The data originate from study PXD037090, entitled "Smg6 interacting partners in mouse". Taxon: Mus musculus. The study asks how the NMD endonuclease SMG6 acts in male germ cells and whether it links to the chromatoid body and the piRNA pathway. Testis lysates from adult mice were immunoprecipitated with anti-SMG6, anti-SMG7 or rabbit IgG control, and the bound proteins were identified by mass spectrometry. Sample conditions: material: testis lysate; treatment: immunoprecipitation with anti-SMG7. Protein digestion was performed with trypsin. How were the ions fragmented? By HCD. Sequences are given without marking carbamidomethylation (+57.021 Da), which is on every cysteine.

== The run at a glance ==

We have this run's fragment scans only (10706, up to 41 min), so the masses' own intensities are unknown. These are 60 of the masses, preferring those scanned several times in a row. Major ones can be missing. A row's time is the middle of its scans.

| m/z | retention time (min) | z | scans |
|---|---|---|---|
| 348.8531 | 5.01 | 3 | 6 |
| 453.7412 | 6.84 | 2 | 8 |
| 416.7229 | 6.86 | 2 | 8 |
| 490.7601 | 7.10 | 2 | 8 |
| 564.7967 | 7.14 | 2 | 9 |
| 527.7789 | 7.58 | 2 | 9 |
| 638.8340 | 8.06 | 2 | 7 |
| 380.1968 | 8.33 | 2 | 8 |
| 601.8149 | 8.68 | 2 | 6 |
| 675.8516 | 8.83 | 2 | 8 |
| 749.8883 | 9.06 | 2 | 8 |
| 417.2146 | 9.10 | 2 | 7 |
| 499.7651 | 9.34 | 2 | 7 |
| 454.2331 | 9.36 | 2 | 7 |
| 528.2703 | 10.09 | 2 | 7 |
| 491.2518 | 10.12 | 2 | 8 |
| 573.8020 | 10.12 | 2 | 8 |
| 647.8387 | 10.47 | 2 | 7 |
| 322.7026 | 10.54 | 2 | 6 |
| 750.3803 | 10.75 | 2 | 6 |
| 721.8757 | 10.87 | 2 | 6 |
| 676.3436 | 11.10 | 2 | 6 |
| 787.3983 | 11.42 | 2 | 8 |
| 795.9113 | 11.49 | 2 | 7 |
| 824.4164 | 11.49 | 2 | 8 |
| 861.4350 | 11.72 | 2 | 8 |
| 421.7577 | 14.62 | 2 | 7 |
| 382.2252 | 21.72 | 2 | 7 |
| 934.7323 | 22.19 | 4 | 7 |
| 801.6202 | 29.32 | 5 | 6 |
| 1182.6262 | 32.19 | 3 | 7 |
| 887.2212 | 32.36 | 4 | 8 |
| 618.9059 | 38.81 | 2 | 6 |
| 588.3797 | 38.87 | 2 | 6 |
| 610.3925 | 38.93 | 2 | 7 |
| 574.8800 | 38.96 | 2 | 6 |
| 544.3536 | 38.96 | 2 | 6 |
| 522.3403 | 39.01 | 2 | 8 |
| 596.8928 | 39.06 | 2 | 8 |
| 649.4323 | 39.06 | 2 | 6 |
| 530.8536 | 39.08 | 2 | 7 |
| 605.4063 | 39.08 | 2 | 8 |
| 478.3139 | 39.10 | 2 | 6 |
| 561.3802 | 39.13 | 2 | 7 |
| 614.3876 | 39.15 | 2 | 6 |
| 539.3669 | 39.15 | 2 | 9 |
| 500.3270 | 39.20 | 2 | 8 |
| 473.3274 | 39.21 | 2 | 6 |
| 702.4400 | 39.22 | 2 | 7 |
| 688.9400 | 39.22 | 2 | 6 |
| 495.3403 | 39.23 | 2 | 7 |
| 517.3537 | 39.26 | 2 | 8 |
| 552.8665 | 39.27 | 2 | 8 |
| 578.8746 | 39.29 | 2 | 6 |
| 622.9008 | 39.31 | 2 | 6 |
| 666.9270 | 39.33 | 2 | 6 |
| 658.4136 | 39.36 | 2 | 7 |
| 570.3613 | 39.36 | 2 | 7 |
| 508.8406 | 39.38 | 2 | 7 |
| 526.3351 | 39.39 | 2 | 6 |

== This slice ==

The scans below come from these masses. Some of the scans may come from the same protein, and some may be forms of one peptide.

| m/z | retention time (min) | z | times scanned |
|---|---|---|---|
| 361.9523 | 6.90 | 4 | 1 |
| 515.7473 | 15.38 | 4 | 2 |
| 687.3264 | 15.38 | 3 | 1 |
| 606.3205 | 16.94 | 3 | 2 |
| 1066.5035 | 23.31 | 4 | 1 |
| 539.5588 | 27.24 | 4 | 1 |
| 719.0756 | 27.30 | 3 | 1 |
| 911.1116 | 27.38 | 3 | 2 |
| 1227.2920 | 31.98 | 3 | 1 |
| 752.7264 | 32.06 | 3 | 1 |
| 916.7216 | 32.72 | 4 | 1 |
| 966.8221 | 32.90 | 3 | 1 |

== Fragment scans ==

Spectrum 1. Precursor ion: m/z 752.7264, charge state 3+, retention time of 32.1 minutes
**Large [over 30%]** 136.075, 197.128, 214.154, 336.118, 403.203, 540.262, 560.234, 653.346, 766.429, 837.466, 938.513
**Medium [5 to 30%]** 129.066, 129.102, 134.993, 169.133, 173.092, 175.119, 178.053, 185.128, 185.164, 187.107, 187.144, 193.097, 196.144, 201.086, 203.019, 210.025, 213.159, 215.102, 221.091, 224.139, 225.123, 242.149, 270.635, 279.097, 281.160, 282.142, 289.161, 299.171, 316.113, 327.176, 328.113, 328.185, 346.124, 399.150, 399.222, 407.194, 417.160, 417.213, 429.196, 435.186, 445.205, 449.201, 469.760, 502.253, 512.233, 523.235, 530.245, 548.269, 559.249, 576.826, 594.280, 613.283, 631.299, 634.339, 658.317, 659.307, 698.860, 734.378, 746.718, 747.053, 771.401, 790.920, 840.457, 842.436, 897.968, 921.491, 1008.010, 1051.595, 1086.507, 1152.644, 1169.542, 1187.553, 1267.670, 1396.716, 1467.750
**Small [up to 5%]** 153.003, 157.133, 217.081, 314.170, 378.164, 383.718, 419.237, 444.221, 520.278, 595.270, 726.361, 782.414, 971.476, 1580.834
Call: QIGYDVLAEDTITALLHNNR (99%)
From: Inositol 1,4,5-trisphosphate-gated calcium channel ITPR1 (Itpr1, P11881)
Peak labels: a(2) = 214.154; y(8) = 938.513; internal-GYD = 336.118; y(4) = 540.262; Y immonium = 136.075; y(5) = 653.346; y(7) = 837.466; y(6) = 766.429; b(5)-NH3 = 560.234; y(3) = 403.203; internal-GY-CO = 193.097; y(13)²⁺ = 734.378; b(2) = 242.149; y(9) = 1051.595; y(14)²⁺ = 790.920; internal-GY = 221.091; y(13) = 1467.750; y(11) = 1267.670; b(5)-H2O = 559.249; y(10) = 1152.644; b(4)-NH3 = 445.205; b(2)-NH3 = 225.123; y(12) = 1396.716; internal-GYDV = 435.186; internal-YD = 279.097; internal-DV = 215.102; b(6)-H2O = 658.317; b(7)-H2O = 771.401; internal-DV-CO = 187.107; y(8)²⁺ = 469.760; internal-DVL = 328.185; b(2)-H2O = 224.139; y(1) = 175.119; internal-AED = 316.113; b(6)-NH3 = 659.307; y(2) = 289.161; y(12)²⁺ = 698.860; b(3) = 299.171; prec-NH3³⁺ = 747.053; internal-LA = 185.128; internal-AE = 201.086; internal-AEDT = 417.160; y(4)²⁺ = 270.635; b(11)-H2O = 1187.553; b(8)-H2O = 842.436; b(10)-H2O = 1086.507; y(10)²⁺ = 576.826; y(15)²⁺ = 840.457; internal-LAED = 429.196; internal-EDT-H2O = 328.113; b(3)-H2O = 281.160; y(11)²⁺ = 634.339; internal-TA = 173.092; y(4)-NH3 = 523.235; internal-VL = 213.159; y(18)²⁺ = 1008.010; internal-IGYD = 449.201; prec-H2O³⁺ = 746.718; y(8)-NH3 = 921.491; y(16)²⁺ = 897.968; internal-VL-CO = 185.164; y(5)²⁺ = 327.176; internal-DVLA = 399.222; internal-EDT = 346.124; b(3)-NH3 = 282.142; y(14) = 1580.834; internal-LA-CO = 157.133; internal-DT = 217.081; y(7)²⁺ = 419.237; y(6)²⁺ = 383.718; b(9)-H2O = 971.476; internal-LAE = 314.170; b(4)-H2O = 444.221; y(14)-NH3²⁺ = 782.414; internal-YDV = 378.164

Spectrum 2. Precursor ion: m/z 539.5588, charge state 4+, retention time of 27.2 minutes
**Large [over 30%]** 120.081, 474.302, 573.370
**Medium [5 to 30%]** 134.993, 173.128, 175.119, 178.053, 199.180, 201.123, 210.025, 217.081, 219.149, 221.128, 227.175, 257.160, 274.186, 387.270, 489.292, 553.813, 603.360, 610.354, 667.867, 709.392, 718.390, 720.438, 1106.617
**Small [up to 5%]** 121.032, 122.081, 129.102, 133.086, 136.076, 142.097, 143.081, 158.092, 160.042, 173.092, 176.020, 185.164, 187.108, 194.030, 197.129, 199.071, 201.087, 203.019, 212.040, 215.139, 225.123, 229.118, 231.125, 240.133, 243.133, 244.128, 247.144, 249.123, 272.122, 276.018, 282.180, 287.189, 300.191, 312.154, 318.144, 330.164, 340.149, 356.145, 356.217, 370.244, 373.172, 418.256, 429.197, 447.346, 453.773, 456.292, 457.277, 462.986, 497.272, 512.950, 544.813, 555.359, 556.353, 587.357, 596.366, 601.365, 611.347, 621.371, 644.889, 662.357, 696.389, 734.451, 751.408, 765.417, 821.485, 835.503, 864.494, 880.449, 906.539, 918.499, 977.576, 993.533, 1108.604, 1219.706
Call: LLEKHITAAEIDTFVSLVR (99%)
From: Inositol 1,4,5-trisphosphate-gated calcium channel ITPR1 (Itpr1, P11881)
Peak labels: y(4) = 474.302; F immonium = 120.081; y(5) = 573.370; b(10)²⁺ = 553.813; y(1) = 175.119; a(2) = 199.180; y(3) = 387.270; b(12)²⁺ = 667.867; y(6) = 720.438; y(2) = 274.186; b(2) = 227.175; b(10) = 1106.617; y(2)-NH3 = 257.160; b(9)²⁺ = 489.292; b(13)-H2O²⁺ = 709.392; internal-SL = 201.123; internal-TF-CO = 221.128; internal-FV-CO = 219.149; b(11)²⁺ = 610.354; internal-DT = 217.081; internal-SL-CO = 173.128; b(5)-H2O = 603.360; b(13)²⁺ = 718.390; internal-AE = 201.087; b(9) = 977.576; y(7) = 821.485; b(6) = 734.451; b(10)-H2O²⁺ = 544.813; b(8)²⁺ = 453.773; internal-DT-H2O = 199.071; internal-IDT-H2O = 312.154; b(8) = 906.539; internal-TA = 173.092; internal-IT = 215.139; internal-ID = 229.118; b(7) = 835.503; internal-VSL-H2O = 282.180; internal-VSL = 300.191; internal-AAE = 272.122; y(4)-NH3 = 457.277; y(1)-NH3 = 158.092; internal-AA = 143.081; internal-IT-H2O = 197.129; internal-IDT = 330.164; internal-TAAE = 373.172; y(5)²⁺ = 287.189; internal-TF = 249.123; internal-VS = 187.108; y(8)-H2O = 918.499; y(3)-NH3 = 370.244; internal-TAA = 244.128; internal-LE-H2O = 225.123; b(11) = 1219.706; y(5)-H2O = 555.359; internal-LE = 243.133; b(7)²⁺ = 418.256; b(3) = 356.217; internal-FV = 247.144; b(5) = 621.371; internal-AEID = 429.197; y(4)-H2O = 456.292

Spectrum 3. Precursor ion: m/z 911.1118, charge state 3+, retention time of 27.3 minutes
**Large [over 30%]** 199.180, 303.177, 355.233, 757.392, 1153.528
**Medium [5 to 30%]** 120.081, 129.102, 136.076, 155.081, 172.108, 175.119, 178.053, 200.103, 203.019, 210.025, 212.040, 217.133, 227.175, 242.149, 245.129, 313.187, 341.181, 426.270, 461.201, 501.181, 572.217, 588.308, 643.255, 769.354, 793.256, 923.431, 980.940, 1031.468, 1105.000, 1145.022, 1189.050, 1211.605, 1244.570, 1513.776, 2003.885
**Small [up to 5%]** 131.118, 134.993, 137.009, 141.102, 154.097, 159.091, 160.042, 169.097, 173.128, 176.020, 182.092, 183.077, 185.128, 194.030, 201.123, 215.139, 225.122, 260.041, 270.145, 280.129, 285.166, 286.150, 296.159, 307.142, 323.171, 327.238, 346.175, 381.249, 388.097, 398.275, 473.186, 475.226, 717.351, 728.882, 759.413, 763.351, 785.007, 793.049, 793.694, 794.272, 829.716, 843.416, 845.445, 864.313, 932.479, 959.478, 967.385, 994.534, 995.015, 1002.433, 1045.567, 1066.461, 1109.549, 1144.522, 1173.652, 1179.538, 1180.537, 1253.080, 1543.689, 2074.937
Call: LLQAPFTDCGDGPMLRLEELGDQR (99%)
From: Inositol 1,4,5-trisphosphate-gated calcium channel ITPR1 (Itpr1, P11881)
Peak labels: y(2) = 303.177; y(20)²⁺ = 1153.528; y(13)²⁺ = 757.392; b(3) = 355.233; a(2) = 199.180; b(2) = 227.175; y(16)²⁺ = 923.431; y(21)²⁺ = 1189.050; internal-QA = 200.103; b(4) = 426.270; internal-LQ = 242.149; y(18)²⁺ = 1031.468; internal-LQA = 313.187; internal-QA-CO = 172.108; internal-PF-CO = 217.133; y(22)-NH3²⁺ = 1244.570; y(19)²⁺ = 1105.000; y(17)²⁺ = 980.940; y(1) = 175.119; internal-PF = 245.129; internal-GP = 155.081; F immonium = 120.081; y(20)-NH3²⁺ = 1145.022; y(5) = 588.308; y(13) = 1513.776; internal-PFTD = 461.201; y(15)²⁺ = 843.416; y(2)-NH3 = 286.150; y(22)²⁺ = 1253.080; y(21)-NH3²⁺ = 1180.537; internal-PFT = 346.175; y(6) = 717.351; y(20)-H2O²⁺ = 1144.522; internal-AP = 169.097; a(4) = 398.275; y(2)-H2O = 285.166; internal-AP-CO = 141.102; y(4) = 475.226; y(8) = 959.478; y(12)²⁺ = 728.882; a(3) = 327.238

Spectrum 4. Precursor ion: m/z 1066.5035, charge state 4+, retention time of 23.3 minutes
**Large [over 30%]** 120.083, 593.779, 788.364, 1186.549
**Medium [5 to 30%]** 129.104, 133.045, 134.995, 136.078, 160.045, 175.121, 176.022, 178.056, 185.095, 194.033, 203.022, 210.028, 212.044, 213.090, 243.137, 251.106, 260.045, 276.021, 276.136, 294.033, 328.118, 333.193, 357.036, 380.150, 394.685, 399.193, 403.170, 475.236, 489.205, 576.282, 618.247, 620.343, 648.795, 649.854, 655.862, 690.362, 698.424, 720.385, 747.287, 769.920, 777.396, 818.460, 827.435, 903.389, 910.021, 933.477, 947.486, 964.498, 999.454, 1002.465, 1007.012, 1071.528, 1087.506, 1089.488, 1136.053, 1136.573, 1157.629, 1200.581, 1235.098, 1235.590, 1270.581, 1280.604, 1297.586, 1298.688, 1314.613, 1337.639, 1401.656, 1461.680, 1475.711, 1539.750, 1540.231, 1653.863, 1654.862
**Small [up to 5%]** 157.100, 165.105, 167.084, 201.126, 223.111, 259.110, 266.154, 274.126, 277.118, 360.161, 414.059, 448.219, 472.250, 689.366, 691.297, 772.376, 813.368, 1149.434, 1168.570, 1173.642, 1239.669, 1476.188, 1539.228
Call: FKHLATGHYLAAEVDPDFEEECLEFQPSVDPDQDASR (90%)
From: Inositol 1,4,5-trisphosphate-gated calcium channel ITPR1 (Itpr1, P11881)
Peak labels: y(11) = 1186.549; y(7) = 788.364; y(11)²⁺ = 593.779; F immonium = 120.083; y(8) = 903.389; b(15)²⁺ = 827.435; y(5) = 576.282; internal-PSVD = 399.193; b(13)²⁺ = 720.385; y(3) = 333.193; b(15) iso1 = 1654.862; internal-FQ = 276.136; b(15) = 1653.863; y(10) = 1089.488; b(21)²⁺ = 1200.581; b(19)²⁺ = 1071.528; y(7)²⁺ = 394.685; internal-DP = 213.090; internal-PS = 185.095; b(17)²⁺ = 933.477; y(12)-NH3 = 1297.586; b(14)²⁺ = 769.920; internal-ECL = 403.170; b(24)²⁺ = 1401.656; y(9) = 1002.465; b(11)²⁺ = 620.343; b(12)²⁺ = 655.862; b(22)²⁺ = 1280.604; y(13) = 1461.680; y(12) = 1314.613; b(20)²⁺ = 1136.053; C(cam) immonium = 133.045; internal-LE = 243.137; b(18)²⁺ = 1007.012; internal-DPD = 328.118; internal-PDFEE = 618.247; internal-PDFE = 489.205; Y immonium = 136.078; y(1) = 175.121; y(4) = 448.219; internal-PS-H2O = 167.084; internal-CL = 274.126; b(26)²⁺ = 1539.228; internal-PS-CO = 157.100; internal-PDF = 360.161; b(11) = 1239.669

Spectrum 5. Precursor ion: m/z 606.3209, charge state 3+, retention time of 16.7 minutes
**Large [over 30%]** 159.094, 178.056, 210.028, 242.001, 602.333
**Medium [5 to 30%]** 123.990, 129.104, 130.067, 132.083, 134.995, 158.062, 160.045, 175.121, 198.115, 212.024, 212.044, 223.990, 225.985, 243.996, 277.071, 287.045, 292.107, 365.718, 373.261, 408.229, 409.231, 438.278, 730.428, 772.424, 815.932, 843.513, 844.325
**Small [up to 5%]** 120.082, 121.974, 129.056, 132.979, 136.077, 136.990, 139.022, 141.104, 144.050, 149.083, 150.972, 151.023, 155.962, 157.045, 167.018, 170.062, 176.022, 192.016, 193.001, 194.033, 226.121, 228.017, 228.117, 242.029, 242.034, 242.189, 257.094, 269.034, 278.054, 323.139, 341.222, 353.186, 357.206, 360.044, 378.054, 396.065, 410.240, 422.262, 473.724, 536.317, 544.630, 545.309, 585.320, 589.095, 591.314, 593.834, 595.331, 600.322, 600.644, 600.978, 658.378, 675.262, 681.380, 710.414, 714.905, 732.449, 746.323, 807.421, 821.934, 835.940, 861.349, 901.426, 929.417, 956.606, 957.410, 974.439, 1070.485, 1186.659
Call: WSDNKDDILKGGDVVR (90%)
From: Inositol 1,4,5-trisphosphate-gated calcium channel ITPR1 (Itpr1, P11881)
Peak labels: y(6) = 602.333; W immonium = 159.094; y(7) = 730.428; y(3) = 373.261; y(1) = 175.121; y(15)²⁺ = 815.932; y(7)²⁺ = 365.718; y(8) = 843.513; b(7)-NH3 = 844.325; y(14)²⁺ = 772.424; y(5) = 545.309; y(13)²⁺ = 714.905; y(8)²⁺ = 422.262; y(10)²⁺ = 536.317; y(7)-NH3²⁺ = 357.206; b(8)-NH3 = 957.410; y(15)-NH3²⁺ = 807.421; y(11) = 1186.659; y(11)²⁺ = 593.834; b(7) = 861.349; b(8) = 974.439; y(9) = 956.606; b(6) = 746.323; prec-NH3³⁺ = 600.644; y(11)-NH3²⁺ = 585.320; b(9)-NH3 = 1070.485; prec-H2O³⁺ = 600.322; b(15)²⁺ = 821.934

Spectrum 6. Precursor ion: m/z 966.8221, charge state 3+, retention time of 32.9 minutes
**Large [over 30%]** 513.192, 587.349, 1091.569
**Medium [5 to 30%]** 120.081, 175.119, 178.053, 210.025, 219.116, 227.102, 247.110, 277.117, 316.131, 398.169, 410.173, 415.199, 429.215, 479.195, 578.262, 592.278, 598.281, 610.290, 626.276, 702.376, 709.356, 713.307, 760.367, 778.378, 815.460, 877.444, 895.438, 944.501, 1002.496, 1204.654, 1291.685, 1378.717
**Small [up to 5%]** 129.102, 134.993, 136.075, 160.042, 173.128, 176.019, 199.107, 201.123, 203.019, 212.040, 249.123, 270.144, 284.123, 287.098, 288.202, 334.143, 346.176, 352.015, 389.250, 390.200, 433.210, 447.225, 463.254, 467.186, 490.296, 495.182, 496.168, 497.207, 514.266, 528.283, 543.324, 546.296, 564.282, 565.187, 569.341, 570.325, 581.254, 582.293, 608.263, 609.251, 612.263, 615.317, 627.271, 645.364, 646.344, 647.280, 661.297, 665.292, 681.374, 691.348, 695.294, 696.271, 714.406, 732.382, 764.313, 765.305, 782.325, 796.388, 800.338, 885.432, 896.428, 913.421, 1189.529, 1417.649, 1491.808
Call: M[Oxidation]VYSLVSVPEGNDISSIFELDPTTLR (99%)
From: Inositol 1,4,5-trisphosphate-gated calcium channel ITPR1 (Itpr1, P11881)
Peak labels: y(5) = 587.349; y(9) = 1091.569; internal-PEGND = 513.192; y(6) = 702.376; y(8) = 944.501; b(3) = 410.173; y(7) = 815.460; y(12) = 1378.717; b(2) = 247.110; b(8)-H2O = 877.444; b(6) = 709.356; b(7)-H2O = 778.378; y(1) = 175.119; a(2) = 219.116; b(5)-H2O = 592.278; internal-PE = 227.102; internal-PEGNDI = 626.276; y(18)²⁺ = 1002.496; b(5) = 610.290; internal-FE = 277.117; y(11) = 1291.685; F immonium = 120.081; b(4)-H2O = 479.195; y(10) = 1204.654; b(3)-CH4SO = 346.176; b(4) = 497.207; internal-SL = 201.123; b(7) = 796.388; y(2) = 288.202; internal-PT = 199.107; Y immonium = 136.075; b(6)-H2O = 691.348; internal-PEG = 284.123; y(5)-NH3 = 570.325; y(3) = 389.250; internal-FE-CO = 249.123; b(4)-CH4SO = 433.210; internal-SL-CO = 173.128; a(5) = 582.293; y(5)-H2O = 569.341; internal-VYSL = 463.254; internal-GND = 287.098; y(13) = 1491.808; internal-IFE = 390.200; y(11)²⁺ = 646.344; y(4) = 490.296

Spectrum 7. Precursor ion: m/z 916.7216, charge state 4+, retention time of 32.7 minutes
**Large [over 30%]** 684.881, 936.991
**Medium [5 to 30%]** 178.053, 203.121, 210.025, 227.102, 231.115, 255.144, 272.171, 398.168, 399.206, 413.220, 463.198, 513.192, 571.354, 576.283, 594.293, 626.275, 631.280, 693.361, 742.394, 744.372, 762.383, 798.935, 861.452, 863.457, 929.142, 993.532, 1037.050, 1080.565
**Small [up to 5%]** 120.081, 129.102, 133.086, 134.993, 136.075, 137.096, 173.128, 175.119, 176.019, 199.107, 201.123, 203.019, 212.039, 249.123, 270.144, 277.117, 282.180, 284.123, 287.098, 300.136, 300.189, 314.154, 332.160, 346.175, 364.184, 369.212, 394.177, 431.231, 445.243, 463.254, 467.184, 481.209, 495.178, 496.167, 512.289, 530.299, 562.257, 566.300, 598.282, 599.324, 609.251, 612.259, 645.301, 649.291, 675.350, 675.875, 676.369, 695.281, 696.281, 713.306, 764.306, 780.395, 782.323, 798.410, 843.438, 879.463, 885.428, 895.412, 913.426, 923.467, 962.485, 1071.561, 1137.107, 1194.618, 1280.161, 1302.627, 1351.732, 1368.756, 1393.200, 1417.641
Call: MVYSLVSVPEGNDISSIFELDPTTLRGGDSLVPR (99%)
From: Inositol 1,4,5-trisphosphate-gated calcium channel ITPR1 (Itpr1, P11881)
Peak labels: y(13)²⁺ = 684.881; y(17)²⁺ = 936.991; y(20)²⁺ = 1080.565; internal-PEGND = 513.192; y(5) = 571.354; y(16)²⁺ = 863.457; y(15)²⁺ = 798.935; y(14)²⁺ = 742.394; y(26)³⁺ = 929.142; y(19)²⁺ = 1037.050; b(5)-H2O = 576.283; b(8)-H2O = 861.452; b(2) = 231.115; b(7)-H2O = 762.383; internal-PE = 227.102; a(2) = 203.121; y(18)²⁺ = 993.532; b(5) = 594.293; b(6) = 693.361; y(2) = 272.171; y(2)-NH3 = 255.144; internal-PEGNDI = 626.275; b(4)-H2O = 463.198; internal-PEGN = 398.168; F immonium = 120.081; y(21)²⁺ = 1137.107; internal-PT = 199.107; internal-YSL-H2O = 346.175; internal-FE = 277.117; Y immonium = 136.075; b(4) = 481.209; y(13)-NH3²⁺ = 676.369; internal-SL = 201.123; y(24)²⁺ = 1280.161; y(26)²⁺ = 1393.200; b(3) = 394.177; b(7) = 780.395; b(6)-H2O = 675.350; internal-SL-CO = 173.128; internal-VYSL = 463.254; internal-PEG = 284.123; y(1) = 175.119; b(8) = 879.463; y(22)²⁺ = 1194.618; y(13) = 1368.756; internal-FE-CO = 249.123; y(13)-H2O²⁺ = 675.875; a(5) = 566.300; internal-GND = 287.098; internal-YSL = 364.184; y(20)-H2O²⁺ = 1071.561; internal-SLV = 300.189; y(13)-NH3 = 1351.732; internal-SLV-H2O = 282.180

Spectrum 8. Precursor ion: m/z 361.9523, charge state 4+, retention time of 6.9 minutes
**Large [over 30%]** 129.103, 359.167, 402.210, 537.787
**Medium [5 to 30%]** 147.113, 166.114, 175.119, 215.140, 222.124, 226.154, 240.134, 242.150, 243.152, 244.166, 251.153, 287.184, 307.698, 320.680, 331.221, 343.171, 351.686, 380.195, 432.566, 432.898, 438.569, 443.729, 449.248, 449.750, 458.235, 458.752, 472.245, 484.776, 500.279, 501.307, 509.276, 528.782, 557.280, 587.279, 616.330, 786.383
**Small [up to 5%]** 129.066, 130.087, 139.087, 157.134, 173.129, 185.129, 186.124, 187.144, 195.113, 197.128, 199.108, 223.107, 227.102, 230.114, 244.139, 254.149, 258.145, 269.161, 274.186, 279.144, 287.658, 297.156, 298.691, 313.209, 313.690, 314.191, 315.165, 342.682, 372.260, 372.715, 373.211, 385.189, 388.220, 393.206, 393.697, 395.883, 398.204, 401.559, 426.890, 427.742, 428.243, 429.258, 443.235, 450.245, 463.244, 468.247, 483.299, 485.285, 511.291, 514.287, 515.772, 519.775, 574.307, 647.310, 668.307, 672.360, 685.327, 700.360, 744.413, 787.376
Call: LEKGTITQNERR (99%)
From: Inositol 1,4,5-trisphosphate-gated calcium channel ITPR1 (Itpr1, P11881)
Peak labels: y(6)²⁺ = 402.210; y(9)²⁺ = 537.787; y(1) = 175.119; internal-EK-H2O = 240.134; y(7)²⁺ = 458.752; y(9)-H2O²⁺ = 528.782; y(5)²⁺ = 351.686; y(2) = 331.221; y(4)-NH3 = 557.280; a(2) = 215.140; y(3)-NH3²⁺ = 222.124; y(2)²⁺ = 166.114; y(8)²⁺ = 509.276; y(7)-H2O²⁺ = 449.750; y(5)-NH3²⁺ = 343.171; y(6)-NH3 = 786.383; b(5)-H2O = 511.291; internal-TQ = 230.114; y(4) = 574.307; y(6)-H2O²⁺ = 393.206; y(10)³⁺ = 401.559; internal-EKG-H2O = 297.156; y(4)²⁺ = 287.658; y(5)-H2O²⁺ = 342.682; internal-KG = 186.124; y(2)-NH3 = 314.191; y(6)-NH3²⁺ = 393.697; internal-EK = 258.145; internal-EKG = 315.165; y(4)-NH3²⁺ = 279.144; y(3)-NH3 = 443.235; internal-GTIT = 373.211; y(2)-H2O = 313.209

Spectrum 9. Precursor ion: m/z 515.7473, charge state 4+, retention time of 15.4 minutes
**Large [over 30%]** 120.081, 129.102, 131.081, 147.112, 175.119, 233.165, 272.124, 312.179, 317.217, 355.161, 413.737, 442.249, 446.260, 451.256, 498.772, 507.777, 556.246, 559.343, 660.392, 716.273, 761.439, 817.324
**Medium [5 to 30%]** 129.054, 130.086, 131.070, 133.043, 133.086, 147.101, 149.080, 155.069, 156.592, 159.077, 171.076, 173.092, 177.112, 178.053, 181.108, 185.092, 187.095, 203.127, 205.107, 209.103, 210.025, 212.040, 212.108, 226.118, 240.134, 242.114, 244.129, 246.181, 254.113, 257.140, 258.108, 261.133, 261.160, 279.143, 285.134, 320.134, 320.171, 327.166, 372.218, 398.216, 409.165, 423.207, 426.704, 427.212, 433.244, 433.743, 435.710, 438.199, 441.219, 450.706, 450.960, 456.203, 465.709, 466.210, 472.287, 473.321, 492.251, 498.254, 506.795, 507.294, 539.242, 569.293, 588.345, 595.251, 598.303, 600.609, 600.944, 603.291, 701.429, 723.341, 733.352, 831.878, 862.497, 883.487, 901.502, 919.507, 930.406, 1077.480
Call: LFHAEQEKFLTCDEHR (99%)
From: Inositol 1,4,5-trisphosphate-gated calcium channel ITPR1 (Itpr1, P11881)
Peak labels: F immonium = 120.081; a(2) = 233.165; y(6) = 817.324; y(1) = 175.119; y(2) = 312.179; y(5) = 716.273; y(4) = 556.246; y(3) = 441.219; y(14)³⁺ iso1 = 600.944; b(3) = 398.216; y(7) = 930.406; y(3)-H2O²⁺ = 212.108; y(6)²⁺ = 409.165; y(14)³⁺ = 600.609; C(cam) immonium = 133.043; b(2) = 261.160; y(14)⁴⁺ iso1 = 450.960; y(14)⁴⁺ = 450.706; y(8) = 1077.480; y(8)²⁺ = 539.242; y(2)²⁺ = 156.592; y(7)²⁺ = 465.709; b(5) = 598.303; y(13)²⁺ = 831.878; b(8)²⁺ = 492.251; y(9)²⁺ = 603.291; y(3)-H2O = 423.207

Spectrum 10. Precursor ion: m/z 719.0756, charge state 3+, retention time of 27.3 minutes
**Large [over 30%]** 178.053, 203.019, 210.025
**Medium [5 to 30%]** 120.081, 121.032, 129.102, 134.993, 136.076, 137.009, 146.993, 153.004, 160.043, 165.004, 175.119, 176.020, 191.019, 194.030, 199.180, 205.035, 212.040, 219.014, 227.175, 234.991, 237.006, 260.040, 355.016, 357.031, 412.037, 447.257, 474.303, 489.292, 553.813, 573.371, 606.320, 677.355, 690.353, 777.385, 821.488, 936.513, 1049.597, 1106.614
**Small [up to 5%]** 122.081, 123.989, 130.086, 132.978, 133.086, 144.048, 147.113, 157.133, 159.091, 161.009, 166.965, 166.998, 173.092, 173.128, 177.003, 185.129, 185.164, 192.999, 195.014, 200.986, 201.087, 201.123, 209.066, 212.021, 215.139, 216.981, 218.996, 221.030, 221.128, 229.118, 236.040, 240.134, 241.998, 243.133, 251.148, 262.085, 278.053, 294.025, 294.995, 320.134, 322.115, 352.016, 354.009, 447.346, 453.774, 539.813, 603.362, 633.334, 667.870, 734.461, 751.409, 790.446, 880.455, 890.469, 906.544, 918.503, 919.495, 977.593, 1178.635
Same neutral mass as scan 2, in a different charge state and at about the same time. Recurring here: scan 2's b(9)²⁺, b(10), b(10)²⁺, b(12)²⁺, y(1), y(4), y(5) and y(7).
Call: LLEKHITAAEIDTFVSLVR (99%)
From: Inositol 1,4,5-trisphosphate-gated calcium channel ITPR1 (Itpr1, P11881)
Peak labels: y(8) = 936.513; y(5) = 573.371; y(4) = 474.303; y(7) = 821.488; a(2) = 199.180; F immonium = 120.081; b(10)²⁺ = 553.813; y(1) = 175.119; b(10) = 1106.614; y(9) = 1049.597; b(2) = 227.175; internal-FVSL = 447.257; b(9)²⁺ = 489.292; b(5)-H2O = 603.362; y(8)-H2O = 918.503; y(8)-NH3 = 919.495; b(8)²⁺ = 453.774; b(6) = 734.461; y(10) = 1178.635; b(12)²⁺ = 667.870; b(8) = 906.544

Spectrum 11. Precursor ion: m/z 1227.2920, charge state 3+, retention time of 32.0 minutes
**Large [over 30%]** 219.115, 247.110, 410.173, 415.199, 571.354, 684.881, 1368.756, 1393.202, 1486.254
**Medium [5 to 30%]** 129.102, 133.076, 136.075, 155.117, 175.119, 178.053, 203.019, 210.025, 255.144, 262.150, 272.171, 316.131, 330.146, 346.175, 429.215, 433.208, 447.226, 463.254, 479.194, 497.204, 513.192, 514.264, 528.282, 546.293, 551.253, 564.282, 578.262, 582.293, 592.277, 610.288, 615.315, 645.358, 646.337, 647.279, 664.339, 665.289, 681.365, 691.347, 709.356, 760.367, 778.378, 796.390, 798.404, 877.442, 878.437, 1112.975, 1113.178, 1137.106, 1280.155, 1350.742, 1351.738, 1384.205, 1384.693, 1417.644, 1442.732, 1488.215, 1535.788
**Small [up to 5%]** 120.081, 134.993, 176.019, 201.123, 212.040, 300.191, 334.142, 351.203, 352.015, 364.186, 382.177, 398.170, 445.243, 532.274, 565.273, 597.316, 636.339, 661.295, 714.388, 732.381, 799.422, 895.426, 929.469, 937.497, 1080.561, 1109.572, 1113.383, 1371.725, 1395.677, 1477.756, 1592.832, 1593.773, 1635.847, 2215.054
Compared with scan 7, the neutral mass is about 16.00 Da heavier. Recurring here: that scan's y(2), y(5), y(13), y(13)²⁺, y(20)²⁺, y(21)²⁺, y(24)²⁺ and y(26)²⁺. Moved by the same mass: that scan's b(2) to 247.110, b(3) to 410.173, b(4) to 497.204, b(5) to 610.288, b(6) to 709.356.
Call: M[Oxidation]VYSLVSVPEGNDISSIFELDPTTLRGGDSLVPR (90%)
From: Inositol 1,4,5-trisphosphate-gated calcium channel ITPR1 (Itpr1, P11881)
Peak labels: y(26)²⁺ = 1393.202; b(3) = 410.173; y(13) = 1368.756; y(5) = 571.354; b(2) = 247.110; y(13)²⁺ = 684.881; a(2) = 219.115; y(28)²⁺ = 1486.254; b(5)-H2O = 592.277; b(4)-H2O = 479.194; b(5) = 610.288; b(3)-CH4SO = 346.175; b(7)-H2O = 778.378; b(6) = 709.356; b(4) = 497.204; y(2) = 272.171; y(21)²⁺ = 1137.106; y(29)²⁺ = 1535.788; y(26)-NH3²⁺ = 1384.693; Y immonium = 136.075; y(27)²⁺ = 1442.732; b(5)-CH4SO = 546.293; y(13)-NH3 = 1351.738; b(4)-CH4SO = 433.208; y(13)-H2O = 1350.742; y(24)²⁺ = 1280.155; a(5) = 582.293; b(6)-CH4SO = 645.358; internal-VYSL = 463.254; a(6) = 681.365; internal-PEGND = 513.192; b(6)-H2O = 691.347; b(8)-H2O = 877.442; b(7) = 796.390; y(26)-H2O²⁺ = 1384.205; y(2)-NH3 = 255.144; y(1) = 175.119; internal-SL = 201.123; a(3) = 382.177; internal-YSL = 364.186; y(31)²⁺ = 1635.847; y(20)²⁺ = 1080.561; internal-SLV = 300.191; F immonium = 120.081

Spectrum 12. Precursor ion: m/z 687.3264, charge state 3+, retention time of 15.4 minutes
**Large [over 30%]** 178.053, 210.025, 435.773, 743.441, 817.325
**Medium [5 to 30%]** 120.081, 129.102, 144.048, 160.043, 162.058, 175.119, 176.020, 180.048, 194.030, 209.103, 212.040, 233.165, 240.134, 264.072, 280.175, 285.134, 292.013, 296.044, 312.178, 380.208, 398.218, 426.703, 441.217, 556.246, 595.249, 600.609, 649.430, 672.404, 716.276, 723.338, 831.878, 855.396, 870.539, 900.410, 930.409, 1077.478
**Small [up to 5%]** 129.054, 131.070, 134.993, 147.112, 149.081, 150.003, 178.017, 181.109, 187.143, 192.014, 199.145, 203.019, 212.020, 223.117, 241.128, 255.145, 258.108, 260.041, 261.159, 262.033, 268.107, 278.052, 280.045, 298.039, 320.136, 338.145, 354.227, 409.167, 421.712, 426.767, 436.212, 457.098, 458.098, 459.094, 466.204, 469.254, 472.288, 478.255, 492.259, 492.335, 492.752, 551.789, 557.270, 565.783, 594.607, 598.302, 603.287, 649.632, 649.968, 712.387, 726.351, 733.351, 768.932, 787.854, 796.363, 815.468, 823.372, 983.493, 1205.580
Same neutral mass as scan 9, in a different charge state and at about the same time. Shared peaks include scan 9's y(5), y(6), y(6)²⁺, y(7), y(8), y(9)²⁺, y(13)²⁺ and y(14)³⁺.
Call: LFHAEQEKFLTCDEHR (99%)
From: Inositol 1,4,5-trisphosphate-gated calcium channel ITPR1 (Itpr1, P11881)
Peak labels: y(6) = 817.325; y(7) = 930.409; y(14)³⁺ = 600.609; F immonium = 120.081; y(8) = 1077.478; b(3) = 398.218; a(2) = 233.165; y(2) = 312.178; y(5) = 716.276; y(1) = 175.119; y(13)²⁺ = 831.878; y(3) = 441.217; y(14)²⁺ = 900.410; b(7) = 855.396; y(4) = 556.246; b(3)-H2O = 380.208; y(12)²⁺ = 796.363; b(4) = 469.254; y(15)³⁺ iso1 = 649.968; b(5) = 598.302; internal-HAEQ = 466.204; y(12)-NH3²⁺ = 787.854; b(9)²⁺ = 565.783; b(8) = 983.493; b(6) = 726.351; y(6)²⁺ = 409.167; b(2) = 261.159; y(9)²⁺ = 603.287; y(9) = 1205.580; internal-HAE-H2O = 320.136; y(15)³⁺ = 649.632; internal-HAE = 338.145; y(13)-NH3²⁺ = 823.372; b(9)-NH3²⁺ = 557.270

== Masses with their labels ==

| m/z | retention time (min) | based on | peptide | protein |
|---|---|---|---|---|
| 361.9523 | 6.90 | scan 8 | LEKGTITQNERR | Itpr1 |
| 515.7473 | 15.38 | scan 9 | LFHAEQEKFLTCDEHR | Itpr1 |
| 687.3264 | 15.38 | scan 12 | LFHAEQEKFLTCDEHR | Itpr1 |
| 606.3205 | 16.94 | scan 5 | WSDNKDDILKGGDVVR | Itpr1 |
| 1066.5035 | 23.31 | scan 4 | FKHLATGHYLAAEVDPDFEEECLEFQPSVDPDQDASR | Itpr1 |
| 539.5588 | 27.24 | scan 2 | LLEKHITAAEIDTFVSLVR | Itpr1 |
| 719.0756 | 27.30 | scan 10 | LLEKHITAAEIDTFVSLVR | Itpr1 |
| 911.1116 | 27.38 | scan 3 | LLQAPFTDCGDGPMLRLEELGDQR | Itpr1 |
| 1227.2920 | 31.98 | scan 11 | M[Oxidation]VYSLVSVPEGNDISSIFELDPTTLRGGDSLVPR | Itpr1 |
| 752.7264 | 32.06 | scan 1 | QIGYDVLAEDTITALLHNNR | Itpr1 |
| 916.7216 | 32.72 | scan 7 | MVYSLVSVPEGNDISSIFELDPTTLRGGDSLVPR | Itpr1 |
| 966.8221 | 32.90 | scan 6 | M[Oxidation]VYSLVSVPEGNDISSIFELDPTTLR | Itpr1 |

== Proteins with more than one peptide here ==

- Scans 1, 2, 3, 4, 5, 6, 7, 8, 9, 10, 11 and 12: 9 peptides of Inositol 1,4,5-trisphosphate-gated calcium channel ITPR1 (Itpr1, P11881). These scans cover residues 226-257, 305-341, 351-384, 460-471, 522-545, 584-603 and 605-623 of its 2749 residues.